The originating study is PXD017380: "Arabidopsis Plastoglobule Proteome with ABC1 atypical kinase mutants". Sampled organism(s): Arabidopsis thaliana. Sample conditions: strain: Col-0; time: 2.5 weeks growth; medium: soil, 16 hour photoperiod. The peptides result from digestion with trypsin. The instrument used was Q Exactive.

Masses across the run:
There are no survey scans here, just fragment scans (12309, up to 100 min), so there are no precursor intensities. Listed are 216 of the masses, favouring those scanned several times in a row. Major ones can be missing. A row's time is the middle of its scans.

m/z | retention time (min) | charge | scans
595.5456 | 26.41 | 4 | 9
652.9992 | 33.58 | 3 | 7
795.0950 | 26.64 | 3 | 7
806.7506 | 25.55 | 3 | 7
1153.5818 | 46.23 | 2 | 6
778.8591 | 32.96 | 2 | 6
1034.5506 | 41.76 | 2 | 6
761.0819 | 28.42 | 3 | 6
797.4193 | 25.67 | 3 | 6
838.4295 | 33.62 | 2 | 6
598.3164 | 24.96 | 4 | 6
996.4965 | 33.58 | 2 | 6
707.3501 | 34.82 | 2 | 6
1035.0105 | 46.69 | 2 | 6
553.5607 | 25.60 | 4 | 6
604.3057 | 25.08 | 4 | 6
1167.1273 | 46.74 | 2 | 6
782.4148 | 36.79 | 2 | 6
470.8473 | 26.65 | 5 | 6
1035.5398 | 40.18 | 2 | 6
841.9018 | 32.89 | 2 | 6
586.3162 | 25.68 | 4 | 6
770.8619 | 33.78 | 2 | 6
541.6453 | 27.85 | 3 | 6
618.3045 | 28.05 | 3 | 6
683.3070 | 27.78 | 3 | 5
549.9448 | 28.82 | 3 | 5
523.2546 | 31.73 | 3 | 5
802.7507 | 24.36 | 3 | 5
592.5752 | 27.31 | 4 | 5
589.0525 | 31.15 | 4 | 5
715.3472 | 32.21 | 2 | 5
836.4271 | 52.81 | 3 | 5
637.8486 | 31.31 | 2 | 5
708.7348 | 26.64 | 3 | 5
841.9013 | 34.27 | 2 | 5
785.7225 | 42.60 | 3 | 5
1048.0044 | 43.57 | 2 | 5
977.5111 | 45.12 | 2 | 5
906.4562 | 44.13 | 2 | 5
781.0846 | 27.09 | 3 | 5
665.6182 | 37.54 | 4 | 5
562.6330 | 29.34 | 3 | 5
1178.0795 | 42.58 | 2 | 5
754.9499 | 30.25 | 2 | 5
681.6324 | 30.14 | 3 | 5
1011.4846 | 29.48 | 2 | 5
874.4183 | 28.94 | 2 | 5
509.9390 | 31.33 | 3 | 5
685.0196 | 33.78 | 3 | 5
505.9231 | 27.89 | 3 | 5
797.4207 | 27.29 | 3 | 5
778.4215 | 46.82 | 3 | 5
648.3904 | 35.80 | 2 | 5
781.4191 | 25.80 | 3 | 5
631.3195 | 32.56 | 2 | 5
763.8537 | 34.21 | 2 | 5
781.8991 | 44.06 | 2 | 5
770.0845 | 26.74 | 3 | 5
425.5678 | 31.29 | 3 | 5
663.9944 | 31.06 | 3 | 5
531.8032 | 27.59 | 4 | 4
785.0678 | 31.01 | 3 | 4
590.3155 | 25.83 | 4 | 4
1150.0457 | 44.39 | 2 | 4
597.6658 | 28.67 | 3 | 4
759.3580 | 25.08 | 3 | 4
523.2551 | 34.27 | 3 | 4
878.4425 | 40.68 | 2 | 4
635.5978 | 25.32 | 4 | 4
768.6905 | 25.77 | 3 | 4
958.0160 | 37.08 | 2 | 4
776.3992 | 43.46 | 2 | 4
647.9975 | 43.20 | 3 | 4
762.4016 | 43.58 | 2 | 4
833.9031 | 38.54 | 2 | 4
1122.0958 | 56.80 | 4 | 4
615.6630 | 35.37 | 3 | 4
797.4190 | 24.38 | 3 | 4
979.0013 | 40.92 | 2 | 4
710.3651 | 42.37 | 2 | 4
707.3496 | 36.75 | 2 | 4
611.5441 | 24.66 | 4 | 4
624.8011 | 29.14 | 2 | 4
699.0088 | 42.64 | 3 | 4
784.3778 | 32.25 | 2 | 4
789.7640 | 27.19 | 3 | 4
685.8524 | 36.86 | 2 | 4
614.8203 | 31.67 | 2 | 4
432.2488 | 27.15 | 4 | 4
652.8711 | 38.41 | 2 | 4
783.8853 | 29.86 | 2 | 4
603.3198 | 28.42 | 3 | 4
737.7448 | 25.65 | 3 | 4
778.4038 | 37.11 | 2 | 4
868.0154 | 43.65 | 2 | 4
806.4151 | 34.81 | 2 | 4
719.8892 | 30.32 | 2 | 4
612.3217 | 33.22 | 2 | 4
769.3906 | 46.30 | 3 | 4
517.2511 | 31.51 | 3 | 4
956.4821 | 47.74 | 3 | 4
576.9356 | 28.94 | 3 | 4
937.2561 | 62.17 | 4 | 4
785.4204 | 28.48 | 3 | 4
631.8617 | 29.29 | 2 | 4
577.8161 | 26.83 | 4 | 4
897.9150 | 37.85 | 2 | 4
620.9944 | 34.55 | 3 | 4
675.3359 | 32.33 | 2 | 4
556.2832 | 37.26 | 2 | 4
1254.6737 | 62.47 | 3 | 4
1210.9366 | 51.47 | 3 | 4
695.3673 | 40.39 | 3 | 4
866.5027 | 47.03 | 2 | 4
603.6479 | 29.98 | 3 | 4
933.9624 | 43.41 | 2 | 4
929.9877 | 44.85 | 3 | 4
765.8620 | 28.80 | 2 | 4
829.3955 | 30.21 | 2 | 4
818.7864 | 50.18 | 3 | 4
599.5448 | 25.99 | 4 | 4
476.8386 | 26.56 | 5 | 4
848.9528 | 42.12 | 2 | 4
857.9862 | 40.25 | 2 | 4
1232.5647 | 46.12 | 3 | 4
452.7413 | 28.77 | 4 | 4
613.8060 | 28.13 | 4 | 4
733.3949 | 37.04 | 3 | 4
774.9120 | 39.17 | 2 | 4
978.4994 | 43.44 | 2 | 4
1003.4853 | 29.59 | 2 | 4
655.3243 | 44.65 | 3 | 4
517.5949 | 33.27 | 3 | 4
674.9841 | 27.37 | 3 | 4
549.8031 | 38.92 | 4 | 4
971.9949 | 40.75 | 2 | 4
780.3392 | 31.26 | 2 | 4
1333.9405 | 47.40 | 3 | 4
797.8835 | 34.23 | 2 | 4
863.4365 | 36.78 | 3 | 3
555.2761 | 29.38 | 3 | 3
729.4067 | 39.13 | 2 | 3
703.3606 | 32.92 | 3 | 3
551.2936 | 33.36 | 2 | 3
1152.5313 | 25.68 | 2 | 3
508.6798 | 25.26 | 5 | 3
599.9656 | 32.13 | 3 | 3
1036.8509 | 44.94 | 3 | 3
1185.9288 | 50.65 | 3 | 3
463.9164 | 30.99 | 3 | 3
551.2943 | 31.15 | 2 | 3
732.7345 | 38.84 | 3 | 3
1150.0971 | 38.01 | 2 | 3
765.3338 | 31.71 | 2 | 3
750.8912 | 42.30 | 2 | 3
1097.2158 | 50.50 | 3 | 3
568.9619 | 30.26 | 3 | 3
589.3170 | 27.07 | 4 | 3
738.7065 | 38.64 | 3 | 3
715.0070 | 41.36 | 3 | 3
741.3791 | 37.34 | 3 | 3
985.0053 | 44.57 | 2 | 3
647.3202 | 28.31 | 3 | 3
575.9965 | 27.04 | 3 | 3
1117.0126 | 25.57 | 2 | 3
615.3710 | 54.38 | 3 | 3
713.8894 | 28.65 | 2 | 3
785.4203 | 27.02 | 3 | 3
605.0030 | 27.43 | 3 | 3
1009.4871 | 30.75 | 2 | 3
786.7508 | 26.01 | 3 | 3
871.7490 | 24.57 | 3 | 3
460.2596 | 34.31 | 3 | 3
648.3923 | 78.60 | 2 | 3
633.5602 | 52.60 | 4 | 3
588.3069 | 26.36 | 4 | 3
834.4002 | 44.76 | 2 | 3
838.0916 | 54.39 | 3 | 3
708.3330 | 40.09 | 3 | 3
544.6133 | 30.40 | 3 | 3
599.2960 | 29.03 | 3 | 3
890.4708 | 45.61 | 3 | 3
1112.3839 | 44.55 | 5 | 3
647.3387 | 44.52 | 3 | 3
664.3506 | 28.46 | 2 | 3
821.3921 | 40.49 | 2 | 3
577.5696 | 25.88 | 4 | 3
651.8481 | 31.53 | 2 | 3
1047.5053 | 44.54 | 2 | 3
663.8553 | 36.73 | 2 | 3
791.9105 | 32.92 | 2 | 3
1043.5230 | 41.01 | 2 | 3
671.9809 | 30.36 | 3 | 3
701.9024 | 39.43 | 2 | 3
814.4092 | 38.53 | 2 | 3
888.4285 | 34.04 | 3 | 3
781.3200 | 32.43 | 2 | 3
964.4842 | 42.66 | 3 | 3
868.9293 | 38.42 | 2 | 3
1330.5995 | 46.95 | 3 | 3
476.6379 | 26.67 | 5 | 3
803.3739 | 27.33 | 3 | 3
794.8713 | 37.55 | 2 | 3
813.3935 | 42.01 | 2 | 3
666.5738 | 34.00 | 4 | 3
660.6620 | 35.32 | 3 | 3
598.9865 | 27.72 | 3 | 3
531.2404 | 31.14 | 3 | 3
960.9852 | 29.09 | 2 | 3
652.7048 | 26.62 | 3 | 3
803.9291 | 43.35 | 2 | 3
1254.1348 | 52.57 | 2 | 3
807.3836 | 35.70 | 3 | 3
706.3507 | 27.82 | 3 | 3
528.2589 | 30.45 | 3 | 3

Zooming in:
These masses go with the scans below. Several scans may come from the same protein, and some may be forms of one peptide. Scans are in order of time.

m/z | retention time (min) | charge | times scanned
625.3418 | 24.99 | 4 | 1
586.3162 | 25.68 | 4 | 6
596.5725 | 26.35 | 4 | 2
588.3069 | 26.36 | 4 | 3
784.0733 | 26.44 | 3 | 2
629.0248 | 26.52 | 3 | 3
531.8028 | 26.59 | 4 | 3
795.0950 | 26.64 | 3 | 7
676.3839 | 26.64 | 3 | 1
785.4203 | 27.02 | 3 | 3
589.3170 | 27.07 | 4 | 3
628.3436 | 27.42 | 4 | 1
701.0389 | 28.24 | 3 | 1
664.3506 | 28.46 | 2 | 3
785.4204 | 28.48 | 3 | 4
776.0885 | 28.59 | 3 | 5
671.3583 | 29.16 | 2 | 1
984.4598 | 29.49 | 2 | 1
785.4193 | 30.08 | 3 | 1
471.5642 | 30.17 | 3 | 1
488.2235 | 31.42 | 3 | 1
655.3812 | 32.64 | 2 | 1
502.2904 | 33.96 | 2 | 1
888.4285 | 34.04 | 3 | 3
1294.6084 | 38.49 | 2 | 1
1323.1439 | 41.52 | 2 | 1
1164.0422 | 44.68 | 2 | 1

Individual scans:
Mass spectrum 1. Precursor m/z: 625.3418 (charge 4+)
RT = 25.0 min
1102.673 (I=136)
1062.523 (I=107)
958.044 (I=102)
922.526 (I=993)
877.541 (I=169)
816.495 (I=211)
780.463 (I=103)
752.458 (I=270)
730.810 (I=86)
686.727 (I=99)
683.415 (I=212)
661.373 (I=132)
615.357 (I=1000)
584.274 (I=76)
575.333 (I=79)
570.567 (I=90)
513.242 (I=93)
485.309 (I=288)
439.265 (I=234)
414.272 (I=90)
Peaks accounted for: y(6) (683.415); y(7) (780.463); y(8) (877.541); y(8)++ (439.265); y(10) (1102.673); y(14)++ (752.458); y(16)++ (816.495); y(18)++ (922.526); y(18)+++ (615.357); y(19)++ (958.044); b(7) (584.274)
Peptide: DSPAAAAAPDGATATKPKPPP(+15.99)IGPKR
Est. probability: 15%
Lower-ranked matches: DSPAAAAAPDGATATKPKPPPIGP(+15.99)KR (15%)
The fragments leave the site open.
Source protein: Photosystem I reaction center subunit IV A, chloroplastic (PSAE1, Q9S831), if the peptide is right

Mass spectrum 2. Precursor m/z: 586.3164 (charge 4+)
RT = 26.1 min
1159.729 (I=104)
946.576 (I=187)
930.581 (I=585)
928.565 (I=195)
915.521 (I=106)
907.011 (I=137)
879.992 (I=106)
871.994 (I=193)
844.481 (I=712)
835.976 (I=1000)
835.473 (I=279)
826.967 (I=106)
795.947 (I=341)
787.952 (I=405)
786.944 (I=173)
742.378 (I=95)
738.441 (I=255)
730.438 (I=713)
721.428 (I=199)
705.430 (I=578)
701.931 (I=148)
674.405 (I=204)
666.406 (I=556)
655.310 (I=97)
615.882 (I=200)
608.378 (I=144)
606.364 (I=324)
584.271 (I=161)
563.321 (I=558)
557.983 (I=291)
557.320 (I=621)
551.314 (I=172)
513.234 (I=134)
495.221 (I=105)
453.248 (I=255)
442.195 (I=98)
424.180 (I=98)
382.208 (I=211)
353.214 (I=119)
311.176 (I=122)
Peaks accounted for: y(6) (608.378); y(7) (705.430); y(7)++ (353.214); y(9) (930.581); y(11) (1159.729); y(12)++ (615.882); y(13)++ (666.406); y(14)++ (701.931); y(15)++ (730.438); y(16)++ (787.952); y(17)++ (844.481); y(17)+++ (563.321); y(18)++ (879.992); y(19)++ (915.521); b(5) (442.195); b(6) (513.234); b(7) (584.271); b(8) (655.310); y(15)-H2O++ (721.428); y(17)-H2O++ (835.473); y(17)-NH3++ (835.976); y(19)-NH3++ (907.011); b(5)-H2O (424.180); b(6)-H2O (495.221); internal-PAAA (311.176); internal-PAAAA (382.208); internal-PAAAAA (453.248)
Peptide: DSPAAAAAP(+15.99)DGATATKPKPPPIGPK
Est. probability: 70%
Source protein: Photosystem I reaction center subunit IV A, chloroplastic (PSAE1, Q9S831), if the peptide is right

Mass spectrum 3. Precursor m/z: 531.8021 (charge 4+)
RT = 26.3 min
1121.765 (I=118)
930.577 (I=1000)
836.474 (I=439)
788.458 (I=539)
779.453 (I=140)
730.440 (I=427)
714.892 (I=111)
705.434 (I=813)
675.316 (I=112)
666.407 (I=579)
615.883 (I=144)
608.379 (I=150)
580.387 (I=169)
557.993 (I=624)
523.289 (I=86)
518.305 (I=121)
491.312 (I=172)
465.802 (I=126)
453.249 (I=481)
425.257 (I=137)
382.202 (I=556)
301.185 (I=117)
Peaks accounted for: y(3) (301.185); y(6) (608.379); y(7) (705.434); y(9) (930.577); y(12)++ (615.883); y(13)++ (666.407); y(15)++ (730.440); y(17)++ (836.474); y(17)+++ (557.993); b(5) (382.202); b(6) (453.249)
Peptide: PAAAAAPDGATATKPKPPPIGPK
Est. probability: 90%
Source protein: Photosystem I reaction center subunit IV A, chloroplastic (PSAE1, Q9S831)

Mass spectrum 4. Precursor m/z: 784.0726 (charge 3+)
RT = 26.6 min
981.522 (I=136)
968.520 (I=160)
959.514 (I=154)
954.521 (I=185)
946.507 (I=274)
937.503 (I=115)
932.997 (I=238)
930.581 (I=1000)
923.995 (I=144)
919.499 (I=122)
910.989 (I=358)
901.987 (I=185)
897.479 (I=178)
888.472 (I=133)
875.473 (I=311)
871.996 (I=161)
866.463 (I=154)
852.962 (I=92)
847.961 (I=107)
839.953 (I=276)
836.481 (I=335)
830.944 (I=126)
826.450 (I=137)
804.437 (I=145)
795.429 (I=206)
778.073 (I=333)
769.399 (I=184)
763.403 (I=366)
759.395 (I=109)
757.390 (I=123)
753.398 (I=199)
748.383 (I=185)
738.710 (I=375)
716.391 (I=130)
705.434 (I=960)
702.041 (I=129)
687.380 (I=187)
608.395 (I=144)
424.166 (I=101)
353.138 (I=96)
Peaks accounted for: no ion series assigned
Peptide: none found

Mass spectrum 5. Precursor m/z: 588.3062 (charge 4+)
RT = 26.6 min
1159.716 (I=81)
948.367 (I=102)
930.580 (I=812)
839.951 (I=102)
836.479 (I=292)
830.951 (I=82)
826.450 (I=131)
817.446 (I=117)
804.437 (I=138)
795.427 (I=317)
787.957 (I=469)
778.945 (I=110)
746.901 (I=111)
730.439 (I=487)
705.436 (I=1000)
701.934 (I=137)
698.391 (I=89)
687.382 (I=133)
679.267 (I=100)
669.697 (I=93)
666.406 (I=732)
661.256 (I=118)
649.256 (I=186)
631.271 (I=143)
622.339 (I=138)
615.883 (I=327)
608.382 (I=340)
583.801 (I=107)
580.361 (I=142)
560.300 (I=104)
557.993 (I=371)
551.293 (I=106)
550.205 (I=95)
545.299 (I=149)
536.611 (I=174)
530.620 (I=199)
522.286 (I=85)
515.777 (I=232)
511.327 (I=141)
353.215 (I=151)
Peaks accounted for: y(5) (511.327); y(6) (608.382); y(7) (705.436); y(7)++ (353.215); y(9) (930.580); y(11) (1159.716); y(11)++ (580.361); y(12)++ (615.883); y(13)++ (666.406); y(14)++ (701.934); y(15)++ (730.439); y(16)++ (787.957); y(17)++ (836.479); y(17)+++ (557.993); b(8) (679.267); b(11) (948.367); y(16)-H2O++ (778.945); b(8)-H2O (661.256); parent-H2O++++ (583.801)
Peptide: DSPAAAAAPDGATATKPKPPPIGPK with an aluminium ion in place of three protons (+23.958 Da); the site is not settled
Est. probability: 40%
Source protein: Photosystem I reaction center subunit IV A, chloroplastic (PSAE1, Q9S831), if the peptide is right

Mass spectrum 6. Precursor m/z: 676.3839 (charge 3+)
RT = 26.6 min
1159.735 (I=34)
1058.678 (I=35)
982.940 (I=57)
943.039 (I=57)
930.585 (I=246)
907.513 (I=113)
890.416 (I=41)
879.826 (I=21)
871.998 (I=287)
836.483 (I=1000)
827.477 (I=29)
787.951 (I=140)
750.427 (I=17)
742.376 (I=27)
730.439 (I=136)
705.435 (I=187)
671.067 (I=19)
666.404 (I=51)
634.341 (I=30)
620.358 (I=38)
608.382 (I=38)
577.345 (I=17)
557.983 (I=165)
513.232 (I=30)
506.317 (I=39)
Compared with scan 3, this peptide measures about 97.05 Da lighter. Shared peaks include that scan's y(6), y(7), y(9), y(13)++, y(15)++ and y(17)++.
Peaks accounted for: y(6) (608.382); y(7) (705.435); y(9) (930.585); y(10) (1058.678); y(11) (1159.735); y(13)++ (666.404); y(15)++ (730.439); y(16)++ (787.951); y(17)++ (836.483); y(18)++ (871.998); y(19)++ (907.513); y(20)++ (943.039); y(17)-H2O++ (827.477); internal-PDGATA (513.232)
Peptide: AAAAAPDGATATKPKPPPIGPK
Est. probability: 99%
Source protein: Photosystem I reaction center subunit IV A, chloroplastic (PSAE1, Q9S831)

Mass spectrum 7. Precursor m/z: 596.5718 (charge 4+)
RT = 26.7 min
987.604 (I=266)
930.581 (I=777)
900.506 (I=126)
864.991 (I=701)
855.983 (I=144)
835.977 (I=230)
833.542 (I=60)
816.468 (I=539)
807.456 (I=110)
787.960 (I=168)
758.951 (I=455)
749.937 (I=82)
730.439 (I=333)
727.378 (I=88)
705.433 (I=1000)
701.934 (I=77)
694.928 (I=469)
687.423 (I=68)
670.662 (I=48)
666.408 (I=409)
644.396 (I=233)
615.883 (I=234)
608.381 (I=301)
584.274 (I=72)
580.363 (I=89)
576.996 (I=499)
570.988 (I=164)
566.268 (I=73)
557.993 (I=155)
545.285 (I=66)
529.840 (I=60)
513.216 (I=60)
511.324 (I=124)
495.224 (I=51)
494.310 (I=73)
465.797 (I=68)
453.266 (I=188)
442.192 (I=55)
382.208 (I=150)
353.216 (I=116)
Relative to scan 3, the neutral mass is about 259.08 Da heavier. Recurring here: scan 3's y(6), y(7) and y(9).
Peaks accounted for: y(5) (511.324); y(6) (608.381); y(7) (705.433); y(7)++ (353.216); y(8) (833.542); y(9) (930.581); y(9)++ (465.797); y(12)++ (644.396); y(13)++ (694.928); y(14)++ (730.439); y(15)++ (758.951); y(16)++ (816.468); y(17)++ (864.991); y(17)+++ (576.996); y(18)++ (900.506); b(5) (442.192); b(7) (584.274); y(15)-H2O++ (749.937); y(16)-H2O++ (807.456); y(17)-H2O++ (855.983); b(6)-H2O (495.224); b(7)-H2O (566.268); internal-PAAAA (382.208)
Peptide: DSPAAAAAPDGATATK(+57.02)PKPPPIGPK
Est. probability: 50%
Lower-ranked matches: DSPAAAAAPDGATATKPK(+57.02)PPPIGPK (15%); DSPAAAAAPD(+57.02)GATATKPKPPPIGPK (10%)
The fragments leave the site open.
Source protein: Photosystem I reaction center subunit IV A, chloroplastic (PSAE1, Q9S831), if the peptide is right

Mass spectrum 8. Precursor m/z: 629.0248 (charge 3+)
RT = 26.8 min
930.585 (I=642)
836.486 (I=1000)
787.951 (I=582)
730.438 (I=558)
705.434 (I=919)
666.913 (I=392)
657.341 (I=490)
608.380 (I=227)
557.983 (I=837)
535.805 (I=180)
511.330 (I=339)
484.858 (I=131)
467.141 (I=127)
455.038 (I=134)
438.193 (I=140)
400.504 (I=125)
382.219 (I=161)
Against scan 6, the neutral mass is about 142.08 Da lighter. Shared peaks include that scan's y(6), y(7), y(9), y(15)++, y(16)++ and y(17)++.
Peaks accounted for: y(5) (511.330); y(6) (608.380); y(7) (705.434); y(9) (930.585); y(15)++ (730.438); y(16)++ (787.951); y(17)++ (836.486)
Peptide: AAAPDGATATKPKPPPIGPK
Est. probability: 90%
Source protein: Photosystem I reaction center subunit IV A, chloroplastic (PSAE1, Q9S831)

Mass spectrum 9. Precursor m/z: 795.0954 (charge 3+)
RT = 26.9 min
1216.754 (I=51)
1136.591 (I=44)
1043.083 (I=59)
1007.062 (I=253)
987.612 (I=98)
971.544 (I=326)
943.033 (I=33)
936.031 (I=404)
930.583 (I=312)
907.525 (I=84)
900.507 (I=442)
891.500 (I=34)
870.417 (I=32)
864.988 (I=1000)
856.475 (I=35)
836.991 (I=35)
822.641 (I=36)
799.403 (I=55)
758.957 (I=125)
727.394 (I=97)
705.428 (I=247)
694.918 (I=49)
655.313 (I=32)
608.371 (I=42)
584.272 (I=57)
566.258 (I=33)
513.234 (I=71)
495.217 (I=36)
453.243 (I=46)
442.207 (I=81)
Peaks accounted for: y(6) (608.371); y(7) (705.428); y(9) (930.583); y(11) (1216.754); y(13)++ (694.918); y(15)++ (758.957); y(17)++ (864.988); y(18)++ (900.507); y(19)++ (936.031); y(20)++ (971.544); y(21)++ (1007.062); b(6) (513.234); b(7) (584.272); b(8) (655.313); y(17)-NH3++ (856.475); y(18)-H2O++ (891.500); b(6)-H2O (495.217); b(7)-H2O (566.258)
Peptide: DSPAAAAAPDGATATK(+57.02)PKPPPIGPK
Est. probability: 30%
Lower-ranked matches: DSPAAAAAPDGATATKPK(+57.02)PPPIGPK (5%)
The fragments leave the site open.
Source protein: Photosystem I reaction center subunit IV A, chloroplastic (PSAE1, Q9S831), if the peptide is right

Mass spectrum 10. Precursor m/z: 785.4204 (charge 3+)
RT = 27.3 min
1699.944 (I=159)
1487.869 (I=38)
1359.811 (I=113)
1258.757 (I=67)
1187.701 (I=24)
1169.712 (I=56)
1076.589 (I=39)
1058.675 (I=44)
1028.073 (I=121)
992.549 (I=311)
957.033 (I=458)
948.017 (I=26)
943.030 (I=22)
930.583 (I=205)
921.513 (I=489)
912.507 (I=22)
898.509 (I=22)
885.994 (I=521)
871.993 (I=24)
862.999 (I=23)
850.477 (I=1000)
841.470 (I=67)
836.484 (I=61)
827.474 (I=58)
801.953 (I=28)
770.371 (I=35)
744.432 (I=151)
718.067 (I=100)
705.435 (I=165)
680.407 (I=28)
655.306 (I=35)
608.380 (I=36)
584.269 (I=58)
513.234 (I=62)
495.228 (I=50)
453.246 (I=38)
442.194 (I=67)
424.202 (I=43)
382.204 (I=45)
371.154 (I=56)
Relative to scan 3, this peptide measures about 230.06 Da heavier. The peaks in common include scan 3's y(6), y(7) and y(9).
Peaks accounted for: y(6) (608.380); y(7) (705.435); y(9) (930.583); y(10) (1058.675); y(12) (1258.757); y(13) (1359.811); y(13)++ (680.407); y(15) (1487.869); y(15)++ (744.432); y(16)++ (801.953); y(17) (1699.944); y(17)++ (850.477); y(18)++ (885.994); y(19)++ (921.513); y(20)++ (957.033); y(21)++ (992.549); y(22)++ (1028.073); y(23)++ (1076.589); y(23)+++ (718.067); b(4) (371.154); b(5) (442.194); b(6) (513.234); b(7) (584.269); b(8) (655.306); y(11)-H2O (1169.712); y(17)-H2O++ (841.470); y(19)-H2O++ (912.507); y(20)-H2O++ (948.017); b(6)-H2O (495.228); internal-PAAAAA (453.246)
Peptide: DSPAAAAAPDGATAT(+27.99)KPKPPPIGPK
Est. probability: 85%
Source protein: Photosystem I reaction center subunit IV A, chloroplastic (PSAE1, Q9S831)

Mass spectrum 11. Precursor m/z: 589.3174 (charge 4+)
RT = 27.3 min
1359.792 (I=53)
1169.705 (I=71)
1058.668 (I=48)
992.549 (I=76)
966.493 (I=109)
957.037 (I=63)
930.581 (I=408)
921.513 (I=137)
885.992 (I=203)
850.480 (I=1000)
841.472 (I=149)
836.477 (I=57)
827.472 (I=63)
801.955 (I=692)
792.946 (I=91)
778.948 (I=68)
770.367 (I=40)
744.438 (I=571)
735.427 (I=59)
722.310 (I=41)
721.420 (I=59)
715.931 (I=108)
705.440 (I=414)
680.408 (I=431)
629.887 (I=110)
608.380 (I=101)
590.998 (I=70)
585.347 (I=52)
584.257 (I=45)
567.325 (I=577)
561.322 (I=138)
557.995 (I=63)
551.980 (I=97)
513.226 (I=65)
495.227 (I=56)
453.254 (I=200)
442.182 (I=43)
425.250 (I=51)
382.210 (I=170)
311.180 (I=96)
The same neutral mass as scan 10, at another charge and at about the same time. Shared peaks include that scan's y(13)++, y(15)++, y(16)++, y(17)++, y(18)++, y(19)++, y(20)++ and y(21)++.
Peaks accounted for: y(6) (608.380); y(7) (705.440); y(9) (930.581); y(10) (1058.668); y(12)++ (629.887); y(13) (1359.792); y(13)++ (680.408); y(14)++ (715.931); y(15)++ (744.438); y(16)++ (801.955); y(17)++ (850.480); y(17)+++ (567.325); y(18)++ (885.992); y(18)+++ (590.998); y(19)++ (921.513); y(20)++ (957.037); y(21)++ (992.549); b(6) (513.226); b(7) (584.257); y(11)-H2O (1169.705); y(11)-H2O++ (585.347); y(15)-H2O++ (735.427); y(16)-H2O++ (792.946); y(17)-H2O++ (841.472); b(6)-H2O (495.227); internal-PAAAA (382.210)
Peptide: DSPAAAAAPDGATAT(+27.99)KPKPPPIGPK
Est. probability: 60%
Lower-ranked matches: DSPAAAAAPDGATATK(+27.99)PKPPPIGPK (20%); DSPAAAAAPDGAT(+27.99)ATKPKPPPIGPK (10%)
The fragments leave the site open.
Source protein: Photosystem I reaction center subunit IV A, chloroplastic (PSAE1, Q9S831)

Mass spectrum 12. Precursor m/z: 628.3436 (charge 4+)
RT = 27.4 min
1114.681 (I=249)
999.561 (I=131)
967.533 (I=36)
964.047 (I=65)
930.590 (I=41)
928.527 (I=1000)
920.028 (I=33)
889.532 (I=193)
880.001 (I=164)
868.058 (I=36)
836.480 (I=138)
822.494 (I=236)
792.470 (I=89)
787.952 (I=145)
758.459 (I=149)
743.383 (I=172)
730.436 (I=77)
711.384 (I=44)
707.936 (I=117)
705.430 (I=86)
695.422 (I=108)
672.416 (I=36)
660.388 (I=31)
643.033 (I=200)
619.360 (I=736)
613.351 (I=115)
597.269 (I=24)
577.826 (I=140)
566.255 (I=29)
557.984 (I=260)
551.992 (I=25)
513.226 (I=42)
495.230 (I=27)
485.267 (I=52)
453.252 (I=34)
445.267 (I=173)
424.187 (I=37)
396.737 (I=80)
Peaks accounted for: y(6) (695.422); y(7) (792.470); y(7)++ (396.737); y(8) (889.532); y(8)++ (445.267); y(10) (1114.681); y(12)++ (672.416); y(13)++ (707.936); y(14)++ (758.459); y(16)++ (822.494); y(17)++ (880.001); y(18)++ (928.527); y(18)+++ (619.360); y(19)++ (964.047); y(19)+++ (643.033); y(20)++ (999.561); y(24)++++ (577.826); b(6) (513.226); y(18)-NH3++ (920.028); b(5)-H2O (424.187); b(7)-H2O (566.255)
Peptide: DSPAAAAAPDGATATKPKPPPIGPK(+27.99)R
Est. probability: 30%
Source protein: Photosystem I reaction center subunit IV A, chloroplastic (PSAE1, Q9S831), if the peptide is right

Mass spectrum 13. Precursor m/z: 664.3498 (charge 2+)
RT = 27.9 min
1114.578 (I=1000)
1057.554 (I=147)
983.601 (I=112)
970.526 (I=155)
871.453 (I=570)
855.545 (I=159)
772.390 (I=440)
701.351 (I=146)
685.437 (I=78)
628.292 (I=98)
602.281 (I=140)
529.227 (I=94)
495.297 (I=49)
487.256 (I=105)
Peaks accounted for: y(4) (487.256); y(5) (602.281); y(6) (701.351); y(7) (772.390); y(8) (871.453); y(9) (970.526); y(10) (1057.554); y(11) (1114.578)
Peptide: NVGSVVAVDQDPK
Est. probability: 99%
Source protein: Photosystem I reaction center subunit IV A, chloroplastic (PSAE1, Q9S831) (or a close relative)

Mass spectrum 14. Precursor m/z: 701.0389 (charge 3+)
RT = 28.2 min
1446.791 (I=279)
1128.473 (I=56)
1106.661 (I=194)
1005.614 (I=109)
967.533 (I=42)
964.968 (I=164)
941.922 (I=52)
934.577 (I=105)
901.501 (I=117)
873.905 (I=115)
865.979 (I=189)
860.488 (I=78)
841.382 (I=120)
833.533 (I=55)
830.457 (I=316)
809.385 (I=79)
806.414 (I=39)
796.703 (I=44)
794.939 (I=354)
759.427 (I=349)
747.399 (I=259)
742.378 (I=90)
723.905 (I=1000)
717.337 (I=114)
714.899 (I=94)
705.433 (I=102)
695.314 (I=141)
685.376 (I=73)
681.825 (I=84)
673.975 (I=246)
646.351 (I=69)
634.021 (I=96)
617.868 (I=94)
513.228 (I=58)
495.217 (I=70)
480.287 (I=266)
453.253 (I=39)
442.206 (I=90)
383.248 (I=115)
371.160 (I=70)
Relative to scan 10, the neutral mass is about 253.14 Da lighter. Recurring here: that scan's b(4) and b(6). Moved by the same mass, divided by the ion's charge: that scan's y(12) to 1005.614 (y(10) here), y(13) to 1106.661 (y(11) here), y(15)++ to 617.868 (y(13)++ here), y(17) to 1446.791 (y(15) here), y(17)++ to 723.905 (y(15)++ here).
Peaks accounted for: y(5) (480.287); y(7) (705.433); y(8) (833.533); y(9) (934.577); y(10) (1005.614); y(11) (1106.661); y(13)++ (617.868); y(15) (1446.791); y(15)++ (723.905); y(16)++ (759.427); y(17)++ (794.939); y(18)++ (830.457); y(19)++ (865.979); y(20)++ (901.501); b(4) (371.160); b(6) (513.228); y(15)-H2O++ (714.899); b(6)-H2O (495.217)
Peptide: DSPAAAAAPDGATATKPKPPPIG
Est. probability: 99%
Source protein: Photosystem I reaction center subunit IV A, chloroplastic (PSAE1, Q9S831)

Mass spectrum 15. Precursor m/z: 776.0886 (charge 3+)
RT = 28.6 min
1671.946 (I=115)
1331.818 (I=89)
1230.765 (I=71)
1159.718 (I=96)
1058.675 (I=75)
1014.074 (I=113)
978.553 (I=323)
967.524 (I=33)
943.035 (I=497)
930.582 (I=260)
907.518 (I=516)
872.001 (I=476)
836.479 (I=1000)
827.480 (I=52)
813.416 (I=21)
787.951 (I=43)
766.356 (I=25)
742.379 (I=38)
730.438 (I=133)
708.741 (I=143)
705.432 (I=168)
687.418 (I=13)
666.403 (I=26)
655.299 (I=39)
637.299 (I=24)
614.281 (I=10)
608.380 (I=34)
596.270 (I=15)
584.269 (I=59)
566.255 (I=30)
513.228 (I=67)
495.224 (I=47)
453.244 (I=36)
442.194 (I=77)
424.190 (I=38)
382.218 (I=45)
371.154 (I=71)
Compared with scan 10, this peptide measures about 28.00 Da lighter. Recurring here: scan 10's b(5), b(6), b(7), b(8), y(6), y(7), y(9) and y(10). Moved by the same mass, divided by the ion's charge: that scan's y(12) to 1230.765, y(13) to 1331.818, y(13)++ to 666.403, y(15)++ to 730.438, y(16)++ to 787.951.
Peaks accounted for: y(6) (608.380); y(7) (705.432); y(9) (930.582); y(10) (1058.675); y(11) (1159.718); y(12) (1230.765); y(13) (1331.818); y(13)++ (666.403); y(15)++ (730.438); y(16)++ (787.951); y(17) (1671.946); y(17)++ (836.479); y(18)++ (872.001); y(19)++ (907.518); y(20)++ (943.035); y(21)++ (978.553); y(22)++ (1014.074); b(4) (371.154); b(5) (442.194); b(6) (513.228); b(7) (584.269); b(8) (655.299); y(17)-H2O++ (827.480); b(6)-H2O (495.224); b(7)-H2O (566.255); b(8)-H2O (637.299); internal-PAAAAA (453.244)
Peptide: DSPAAAAAPDGATATKPKPPPIGPK
Est. probability: 99%
Source protein: Photosystem I reaction center subunit IV A, chloroplastic (PSAE1, Q9S831)

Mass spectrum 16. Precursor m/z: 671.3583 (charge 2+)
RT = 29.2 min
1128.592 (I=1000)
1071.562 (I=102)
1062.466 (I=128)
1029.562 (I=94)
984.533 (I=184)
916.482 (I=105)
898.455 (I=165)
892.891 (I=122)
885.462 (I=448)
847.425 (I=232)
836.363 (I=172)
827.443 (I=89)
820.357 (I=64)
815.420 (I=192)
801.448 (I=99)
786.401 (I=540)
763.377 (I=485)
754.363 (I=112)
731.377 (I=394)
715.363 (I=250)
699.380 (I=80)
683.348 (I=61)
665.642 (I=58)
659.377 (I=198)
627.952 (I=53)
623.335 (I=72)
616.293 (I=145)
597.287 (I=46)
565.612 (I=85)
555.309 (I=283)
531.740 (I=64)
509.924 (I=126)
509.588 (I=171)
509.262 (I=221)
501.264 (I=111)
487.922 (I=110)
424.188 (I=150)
Peaks accounted for: no ion series assigned
Peptide: unassigned

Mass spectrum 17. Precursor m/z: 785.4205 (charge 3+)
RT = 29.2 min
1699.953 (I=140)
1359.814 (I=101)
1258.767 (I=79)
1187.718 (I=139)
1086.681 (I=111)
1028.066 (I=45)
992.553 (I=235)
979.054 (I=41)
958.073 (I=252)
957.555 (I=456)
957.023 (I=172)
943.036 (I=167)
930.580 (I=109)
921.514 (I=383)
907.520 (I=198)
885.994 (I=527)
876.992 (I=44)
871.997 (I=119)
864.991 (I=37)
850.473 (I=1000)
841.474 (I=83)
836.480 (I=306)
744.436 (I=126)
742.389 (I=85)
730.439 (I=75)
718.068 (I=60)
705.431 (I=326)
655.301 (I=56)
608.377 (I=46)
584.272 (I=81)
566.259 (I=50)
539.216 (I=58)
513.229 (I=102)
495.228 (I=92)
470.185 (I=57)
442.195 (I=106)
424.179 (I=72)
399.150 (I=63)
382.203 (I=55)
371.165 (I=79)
Same precursor as scan 10, but 2 min later. A modification may sit on another residue here, which would move the fragments between the two sites. Recurring here: that scan's y(17), y(17)++, y(18)++, y(19)++, y(20)++, y(21)++, y(22)++ and y(23)+++.
Peaks accounted for: y(6) (608.377); y(7) (705.431); y(9) (930.580); y(10) (1086.681); y(11) (1187.718); y(12) (1258.767); y(13) (1359.814); y(15)++ (744.436); y(17) (1699.953); y(17)++ (850.473); y(18)++ (885.994); y(19)++ (921.514); y(20)++ (957.023); y(21)++ (992.553); y(22)++ (1028.066); y(23)+++ (718.068); b(5) (442.195); b(6) (513.229); b(7) (584.272); b(8) (655.301); y(17)-H2O++ (841.474); y(18)-H2O++ (876.992); b(5)-H2O (424.179); b(6)-H2O (495.228); b(7)-H2O (566.259)
Peptide: DSPAAAAAPDGATATK(+27.99)PKPPPIGPK
Est. probability: 65%
Lower-ranked matches: DSPAAAAAPDGATAT(+27.99)KPKPPPIGPK (25%)
The fragments leave the site open.
Source protein: Photosystem I reaction center subunit IV A, chloroplastic (PSAE1, Q9S831)

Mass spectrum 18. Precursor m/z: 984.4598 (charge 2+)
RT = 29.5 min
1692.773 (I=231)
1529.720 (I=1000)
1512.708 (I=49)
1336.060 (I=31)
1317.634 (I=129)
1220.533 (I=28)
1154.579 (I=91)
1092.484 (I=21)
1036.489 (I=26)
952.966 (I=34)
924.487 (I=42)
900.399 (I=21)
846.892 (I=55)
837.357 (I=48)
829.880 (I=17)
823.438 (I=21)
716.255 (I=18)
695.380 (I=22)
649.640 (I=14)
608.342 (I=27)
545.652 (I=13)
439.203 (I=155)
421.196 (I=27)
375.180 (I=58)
Peaks accounted for: y(5) (608.342); y(6) (695.380); y(7) (823.438); y(8) (924.487); y(10) (1154.579); y(11) (1317.634); y(13) (1529.720); y(14) (1692.773); y(14)++ (846.892); b(3) (439.203); b(14)++ (829.880); y(9)-NH3 (1036.489); y(13)-NH3 (1512.708); b(3)-H2O (421.196)
Peptide: M(+15.99)KYPDYTETQSGLQYK
Est. probability: 99%
Source protein: Peptidyl-prolyl cis-trans isomerase FKBP19, chloroplastic (FKBP19, Q9LYR5)

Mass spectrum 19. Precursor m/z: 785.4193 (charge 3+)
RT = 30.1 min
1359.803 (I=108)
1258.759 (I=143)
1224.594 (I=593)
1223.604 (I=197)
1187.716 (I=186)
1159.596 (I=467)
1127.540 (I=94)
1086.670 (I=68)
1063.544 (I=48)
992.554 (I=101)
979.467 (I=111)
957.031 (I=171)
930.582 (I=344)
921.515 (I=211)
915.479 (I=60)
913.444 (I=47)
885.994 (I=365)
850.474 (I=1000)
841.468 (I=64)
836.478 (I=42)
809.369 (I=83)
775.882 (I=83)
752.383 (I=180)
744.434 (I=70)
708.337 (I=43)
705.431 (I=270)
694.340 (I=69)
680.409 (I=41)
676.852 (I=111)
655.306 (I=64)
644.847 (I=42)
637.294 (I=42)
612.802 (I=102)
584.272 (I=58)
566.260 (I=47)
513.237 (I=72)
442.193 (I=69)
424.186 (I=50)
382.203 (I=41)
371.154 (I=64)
The same precursor as scan 10, but 3 min later. A modification may sit on another residue here, which would move the fragments between the two sites. Shared peaks include scan 10's y(13), y(13)++, y(15)++, y(17)++, y(18)++, y(19)++, y(20)++ and y(21)++.
Peaks accounted for: y(7) (705.431); y(9) (930.582); y(10) (1086.670); y(11) (1187.716); y(12) (1258.759); y(13) (1359.803); y(13)++ (680.409); y(15)++ (744.434); y(17)++ (850.474); y(18)++ (885.994); y(19)++ (921.515); y(20)++ (957.031); y(21)++ (992.554); b(4) (371.154); b(5) (442.193); b(6) (513.237); b(7) (584.272); b(8) (655.306); y(17)-H2O++ (841.468); b(5)-H2O (424.186); b(7)-H2O (566.260); b(8)-H2O (637.294)
Peptide: DSPAAAAAPDGATATK(+27.99)PKPPPIGPK
Est. probability: 80%
Lower-ranked matches: DSPAAAAAPDGATAT(+27.99)KPKPPPIGPK (10%)
The fragments leave the site open.
Source protein: Photosystem I reaction center subunit IV A, chloroplastic (PSAE1, Q9S831)

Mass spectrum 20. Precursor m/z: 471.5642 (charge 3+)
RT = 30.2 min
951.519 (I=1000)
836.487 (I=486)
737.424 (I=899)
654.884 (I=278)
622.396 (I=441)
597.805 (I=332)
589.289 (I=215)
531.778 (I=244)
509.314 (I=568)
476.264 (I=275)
Peaks accounted for: y(4) (509.314); y(5) (622.396); y(6) (737.424); y(7) (836.487); y(8) (951.519); y(8)++ (476.264); y(10)++ (597.805); y(9)-H2O++ (531.778); y(10)-NH3++ (589.289)
Peptide: SMNEDVDLSFKK
Est. probability: 99%
Source protein: ATP-dependent Clp protease ATP-binding subunit CLPT1, chloroplastic (CLPT1, Q93WL3)

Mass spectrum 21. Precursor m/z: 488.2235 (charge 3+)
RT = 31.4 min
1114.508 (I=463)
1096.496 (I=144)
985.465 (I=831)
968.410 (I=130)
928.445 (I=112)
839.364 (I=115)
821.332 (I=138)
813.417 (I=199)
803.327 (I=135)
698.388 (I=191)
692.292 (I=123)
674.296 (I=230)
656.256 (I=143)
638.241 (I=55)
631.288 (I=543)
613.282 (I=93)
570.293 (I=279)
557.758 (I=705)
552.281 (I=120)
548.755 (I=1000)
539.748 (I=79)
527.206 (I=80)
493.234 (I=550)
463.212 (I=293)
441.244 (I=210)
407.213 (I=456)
Peaks accounted for: y(4) (570.293); y(5) (698.388); y(6) (813.417); y(6)++ (407.213); y(7) (928.445); y(8) (985.465); y(8)++ (493.234); y(9) (1114.508); y(9)++ (557.758); y(10)++ (631.288); y(4)-H2O (552.281); y(9)-H2O (1096.496); y(9)-H2O++ (548.755)
Peptide: GGSFEGDDKEFFK
Est. probability: 99%
Source protein: Peptidyl-prolyl cis-trans isomerase FKBP19, chloroplastic (FKBP19, Q9LYR5)

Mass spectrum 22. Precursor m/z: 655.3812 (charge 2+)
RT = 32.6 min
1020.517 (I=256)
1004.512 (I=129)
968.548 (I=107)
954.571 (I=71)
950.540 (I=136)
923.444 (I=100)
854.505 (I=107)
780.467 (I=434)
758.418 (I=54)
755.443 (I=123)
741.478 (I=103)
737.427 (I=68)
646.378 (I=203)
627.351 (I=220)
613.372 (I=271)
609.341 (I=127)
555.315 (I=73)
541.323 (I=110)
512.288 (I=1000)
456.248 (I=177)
Peaks accounted for: no ion series assigned
Peptide: not identified

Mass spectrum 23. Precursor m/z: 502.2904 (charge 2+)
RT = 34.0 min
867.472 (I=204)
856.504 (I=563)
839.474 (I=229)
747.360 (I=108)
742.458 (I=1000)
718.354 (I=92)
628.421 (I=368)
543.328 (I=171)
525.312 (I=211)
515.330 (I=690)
Peaks accounted for: y(4) (515.330); y(5) (628.421); y(6) (742.458); y(7) (856.504); y(7)-NH3 (839.474)
Peptide: FNNINLLR
Est. probability: 99%
Source protein: Protein NUCLEAR FUSION DEFECTIVE 2 (NFD2, Q9FYL8)

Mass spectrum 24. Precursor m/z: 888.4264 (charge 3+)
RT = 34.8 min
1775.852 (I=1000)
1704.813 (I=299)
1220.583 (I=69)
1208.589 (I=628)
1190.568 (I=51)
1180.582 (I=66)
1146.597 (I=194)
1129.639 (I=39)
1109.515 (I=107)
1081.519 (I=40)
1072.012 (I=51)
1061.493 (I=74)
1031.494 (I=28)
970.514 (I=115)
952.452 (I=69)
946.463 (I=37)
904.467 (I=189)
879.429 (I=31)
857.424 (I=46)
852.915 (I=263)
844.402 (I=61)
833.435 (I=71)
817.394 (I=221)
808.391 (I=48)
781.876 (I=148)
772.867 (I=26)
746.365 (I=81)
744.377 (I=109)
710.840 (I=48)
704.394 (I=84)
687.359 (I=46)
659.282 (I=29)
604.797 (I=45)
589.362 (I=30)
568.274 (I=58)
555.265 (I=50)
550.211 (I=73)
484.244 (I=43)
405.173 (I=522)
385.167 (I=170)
Peaks accounted for: y(4) (405.173); b(6) (687.359); b(7) (744.377); b(8) (946.463); b(9) (1109.515); b(9)++ (555.265); b(10) (1208.589); b(10)++ (604.797); b(12)++ (710.840); b(13)++ (746.365); b(14)++ (781.876); b(15)++ (817.394); b(16) (1704.813); b(16)++ (852.915); b(17) (1775.852); b(10)-H2O (1190.568); b(14)-H2O++ (772.867); b(15)-H2O++ (808.391); b(17)-H2O++ (879.429); a(9) (1081.519); internal-PSEAV (484.244)
Peptide: AVEIHHGW(+15.99)YVPDAAAAAPSEAVPM(+15.99)AA
Est. probability: 30%
Source protein: Small ribosomal subunit protein bS20c (RPS20, Q9ASV6), if the peptide is right

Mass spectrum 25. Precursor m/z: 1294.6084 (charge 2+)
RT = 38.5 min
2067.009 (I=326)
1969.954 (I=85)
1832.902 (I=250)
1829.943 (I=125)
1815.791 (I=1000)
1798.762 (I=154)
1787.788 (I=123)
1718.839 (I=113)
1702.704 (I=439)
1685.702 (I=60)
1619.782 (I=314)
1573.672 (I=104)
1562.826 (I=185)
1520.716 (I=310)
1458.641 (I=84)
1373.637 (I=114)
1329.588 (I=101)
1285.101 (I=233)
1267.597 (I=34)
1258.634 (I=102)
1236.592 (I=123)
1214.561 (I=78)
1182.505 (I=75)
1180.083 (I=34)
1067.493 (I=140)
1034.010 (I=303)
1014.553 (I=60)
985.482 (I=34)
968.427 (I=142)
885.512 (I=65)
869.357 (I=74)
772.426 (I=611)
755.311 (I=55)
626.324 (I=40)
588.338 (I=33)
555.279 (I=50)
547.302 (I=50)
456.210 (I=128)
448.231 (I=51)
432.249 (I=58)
Peaks accounted for: no ion series assigned
Peptide: no reliable match

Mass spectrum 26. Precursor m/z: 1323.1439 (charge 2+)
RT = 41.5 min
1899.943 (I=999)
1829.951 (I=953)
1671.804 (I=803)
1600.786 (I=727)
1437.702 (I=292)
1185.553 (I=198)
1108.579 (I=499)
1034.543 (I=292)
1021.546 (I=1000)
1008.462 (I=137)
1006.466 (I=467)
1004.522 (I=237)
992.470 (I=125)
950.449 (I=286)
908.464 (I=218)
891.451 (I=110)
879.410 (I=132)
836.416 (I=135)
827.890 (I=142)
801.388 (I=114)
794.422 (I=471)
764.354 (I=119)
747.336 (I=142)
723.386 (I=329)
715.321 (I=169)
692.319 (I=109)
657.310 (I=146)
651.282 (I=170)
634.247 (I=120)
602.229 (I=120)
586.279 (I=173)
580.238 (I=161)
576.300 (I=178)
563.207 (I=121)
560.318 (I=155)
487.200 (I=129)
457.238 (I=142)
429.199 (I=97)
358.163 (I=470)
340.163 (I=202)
Peaks accounted for: b(5) (560.318); b(6) (723.386); b(7) (794.422); b(8) (908.464); b(9) (1021.546); b(10) (1108.579); b(13) (1437.702); b(14) (1600.786); b(15) (1671.804); b(15)++ (836.416); b(17) (1899.943); b(17)++ (950.449); b(8)-NH3 (891.451); b(9)-NH3 (1004.522); b(15)-NH3++ (827.890); b(18)-NH3++ (1006.466); internal-LDE (358.163); internal-ALDE (429.199); internal-EVEE (487.200)
Peptide: FAKVNYANISTNNYALDEVEEVAA
Est. probability: 90%
Source protein: Photosystem I reaction center subunit IV A, chloroplastic (PSAE1, Q9S831)

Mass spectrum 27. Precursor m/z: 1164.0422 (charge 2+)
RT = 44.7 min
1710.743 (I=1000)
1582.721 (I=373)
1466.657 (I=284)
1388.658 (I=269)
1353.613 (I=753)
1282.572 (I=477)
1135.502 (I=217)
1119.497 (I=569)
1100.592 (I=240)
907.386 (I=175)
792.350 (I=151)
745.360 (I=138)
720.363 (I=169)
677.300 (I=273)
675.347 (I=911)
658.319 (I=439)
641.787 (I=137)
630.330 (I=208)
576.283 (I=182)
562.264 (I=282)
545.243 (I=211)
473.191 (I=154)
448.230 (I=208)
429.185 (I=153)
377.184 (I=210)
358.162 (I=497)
Peaks accounted for: b(3) (377.184); b(5) (562.264); b(6) (675.347); b(10) (1119.497); b(11) (1282.572); b(12) (1353.613); b(15) (1710.743); b(5)-NH3 (545.243); b(6)-NH3 (658.319); internal-LDE (358.162); internal-DEVE (473.191)
Peptide: VNYANIS(+27.99)TNNYALDEVEEVAA
Est. probability: 20%
Lower-ranked matches: VNYANIST(+27.99)NNYALDEVEEVAA (15%)
The fragments leave the site open.
Source protein: Photosystem I reaction center subunit IV A, chloroplastic (PSAE1, Q9S831), if the peptide is right

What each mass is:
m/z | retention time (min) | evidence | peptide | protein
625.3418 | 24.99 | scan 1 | DSPAAAAAPDGATATKPKPPP(+15.99)IGPKR (only a guess) | PSAE1, if the peptide is right
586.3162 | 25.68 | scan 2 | DSPAAAAAP(+15.99)DGATATKPKPPPIGPK (uncertain) | PSAE1, if the peptide is right
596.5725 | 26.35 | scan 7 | DSPAAAAAPDGATATK(+57.02)PKPPPIGPK (uncertain) | PSAE1, if the peptide is right
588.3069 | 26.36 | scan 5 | DSPAAAAAPDGATATKPKPPPIGPK with an aluminium ion in place of three protons (+23.958 Da); the site is not settled (only a guess) | PSAE1, if the peptide is right
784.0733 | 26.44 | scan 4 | no label | -
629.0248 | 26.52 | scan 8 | AAAPDGATATKPKPPPIGPK | PSAE1
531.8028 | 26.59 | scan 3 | PAAAAAPDGATATKPKPPPIGPK | PSAE1
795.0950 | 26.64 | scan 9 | DSPAAAAAPDGATATK(+57.02)PKPPPIGPK (only a guess) | PSAE1, if the peptide is right
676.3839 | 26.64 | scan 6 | AAAAAPDGATATKPKPPPIGPK | PSAE1
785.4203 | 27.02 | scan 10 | DSPAAAAAPDGATAT(+27.99)KPKPPPIGPK | PSAE1
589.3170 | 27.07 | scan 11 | DSPAAAAAPDGATAT(+27.99)KPKPPPIGPK (site uncertain) | PSAE1
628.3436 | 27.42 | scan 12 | DSPAAAAAPDGATATKPKPPPIGPK(+27.99)R (only a guess) | PSAE1, if the peptide is right
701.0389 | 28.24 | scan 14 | DSPAAAAAPDGATATKPKPPPIG | PSAE1
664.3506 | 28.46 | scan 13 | NVGSVVAVDQDPK | PSAE1 (or a close relative)
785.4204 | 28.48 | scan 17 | DSPAAAAAPDGATATK(+27.99)PKPPPIGPK (site uncertain) | PSAE1
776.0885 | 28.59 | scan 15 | DSPAAAAAPDGATATKPKPPPIGPK | PSAE1
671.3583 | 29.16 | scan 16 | no label | -
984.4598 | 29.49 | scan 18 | M(+15.99)KYPDYTETQSGLQYK | FKBP19
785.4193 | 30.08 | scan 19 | DSPAAAAAPDGATATK(+27.99)PKPPPIGPK (site uncertain) | PSAE1
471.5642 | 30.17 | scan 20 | SMNEDVDLSFKK | CLPT1
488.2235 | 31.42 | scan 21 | GGSFEGDDKEFFK | FKBP19
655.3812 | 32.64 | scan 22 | no label | -
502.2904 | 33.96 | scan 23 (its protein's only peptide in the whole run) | FNNINLLR | NFD2 (rests on one peptide)
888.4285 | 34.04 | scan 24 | AVEIHHGW(+15.99)YVPDAAAAAPSEAVPM(+15.99)AA (only a guess) | RPS20, if the peptide is right
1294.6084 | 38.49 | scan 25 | no label | -
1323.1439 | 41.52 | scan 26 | FAKVNYANISTNNYALDEVEEVAA | PSAE1
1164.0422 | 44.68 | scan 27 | VNYANIS(+27.99)TNNYALDEVEEVAA (only a guess) | PSAE1, if the peptide is right

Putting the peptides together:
- Scans 3, 6, 8, 10, 11, 13, 14, 15, 17, 19 and 26: 7 peptides of Photosystem I reaction center subunit IV A, chloroplastic (PSAE1, Q9S831). These scans cover residues 58-82, 99-111 and 120-143 of its 143 residues. 1 of the peptides could also come from a close relative. Scans 1, 2, 5, 7, 9, 12 and 27 may belong here too.
- Scans 18 and 21: 2 peptides of Peptidyl-prolyl cis-trans isomerase FKBP19, chloroplastic (FKBP19, Q9LYR5). These scans cover residues 107-122 and 162-174 of its 256 residues.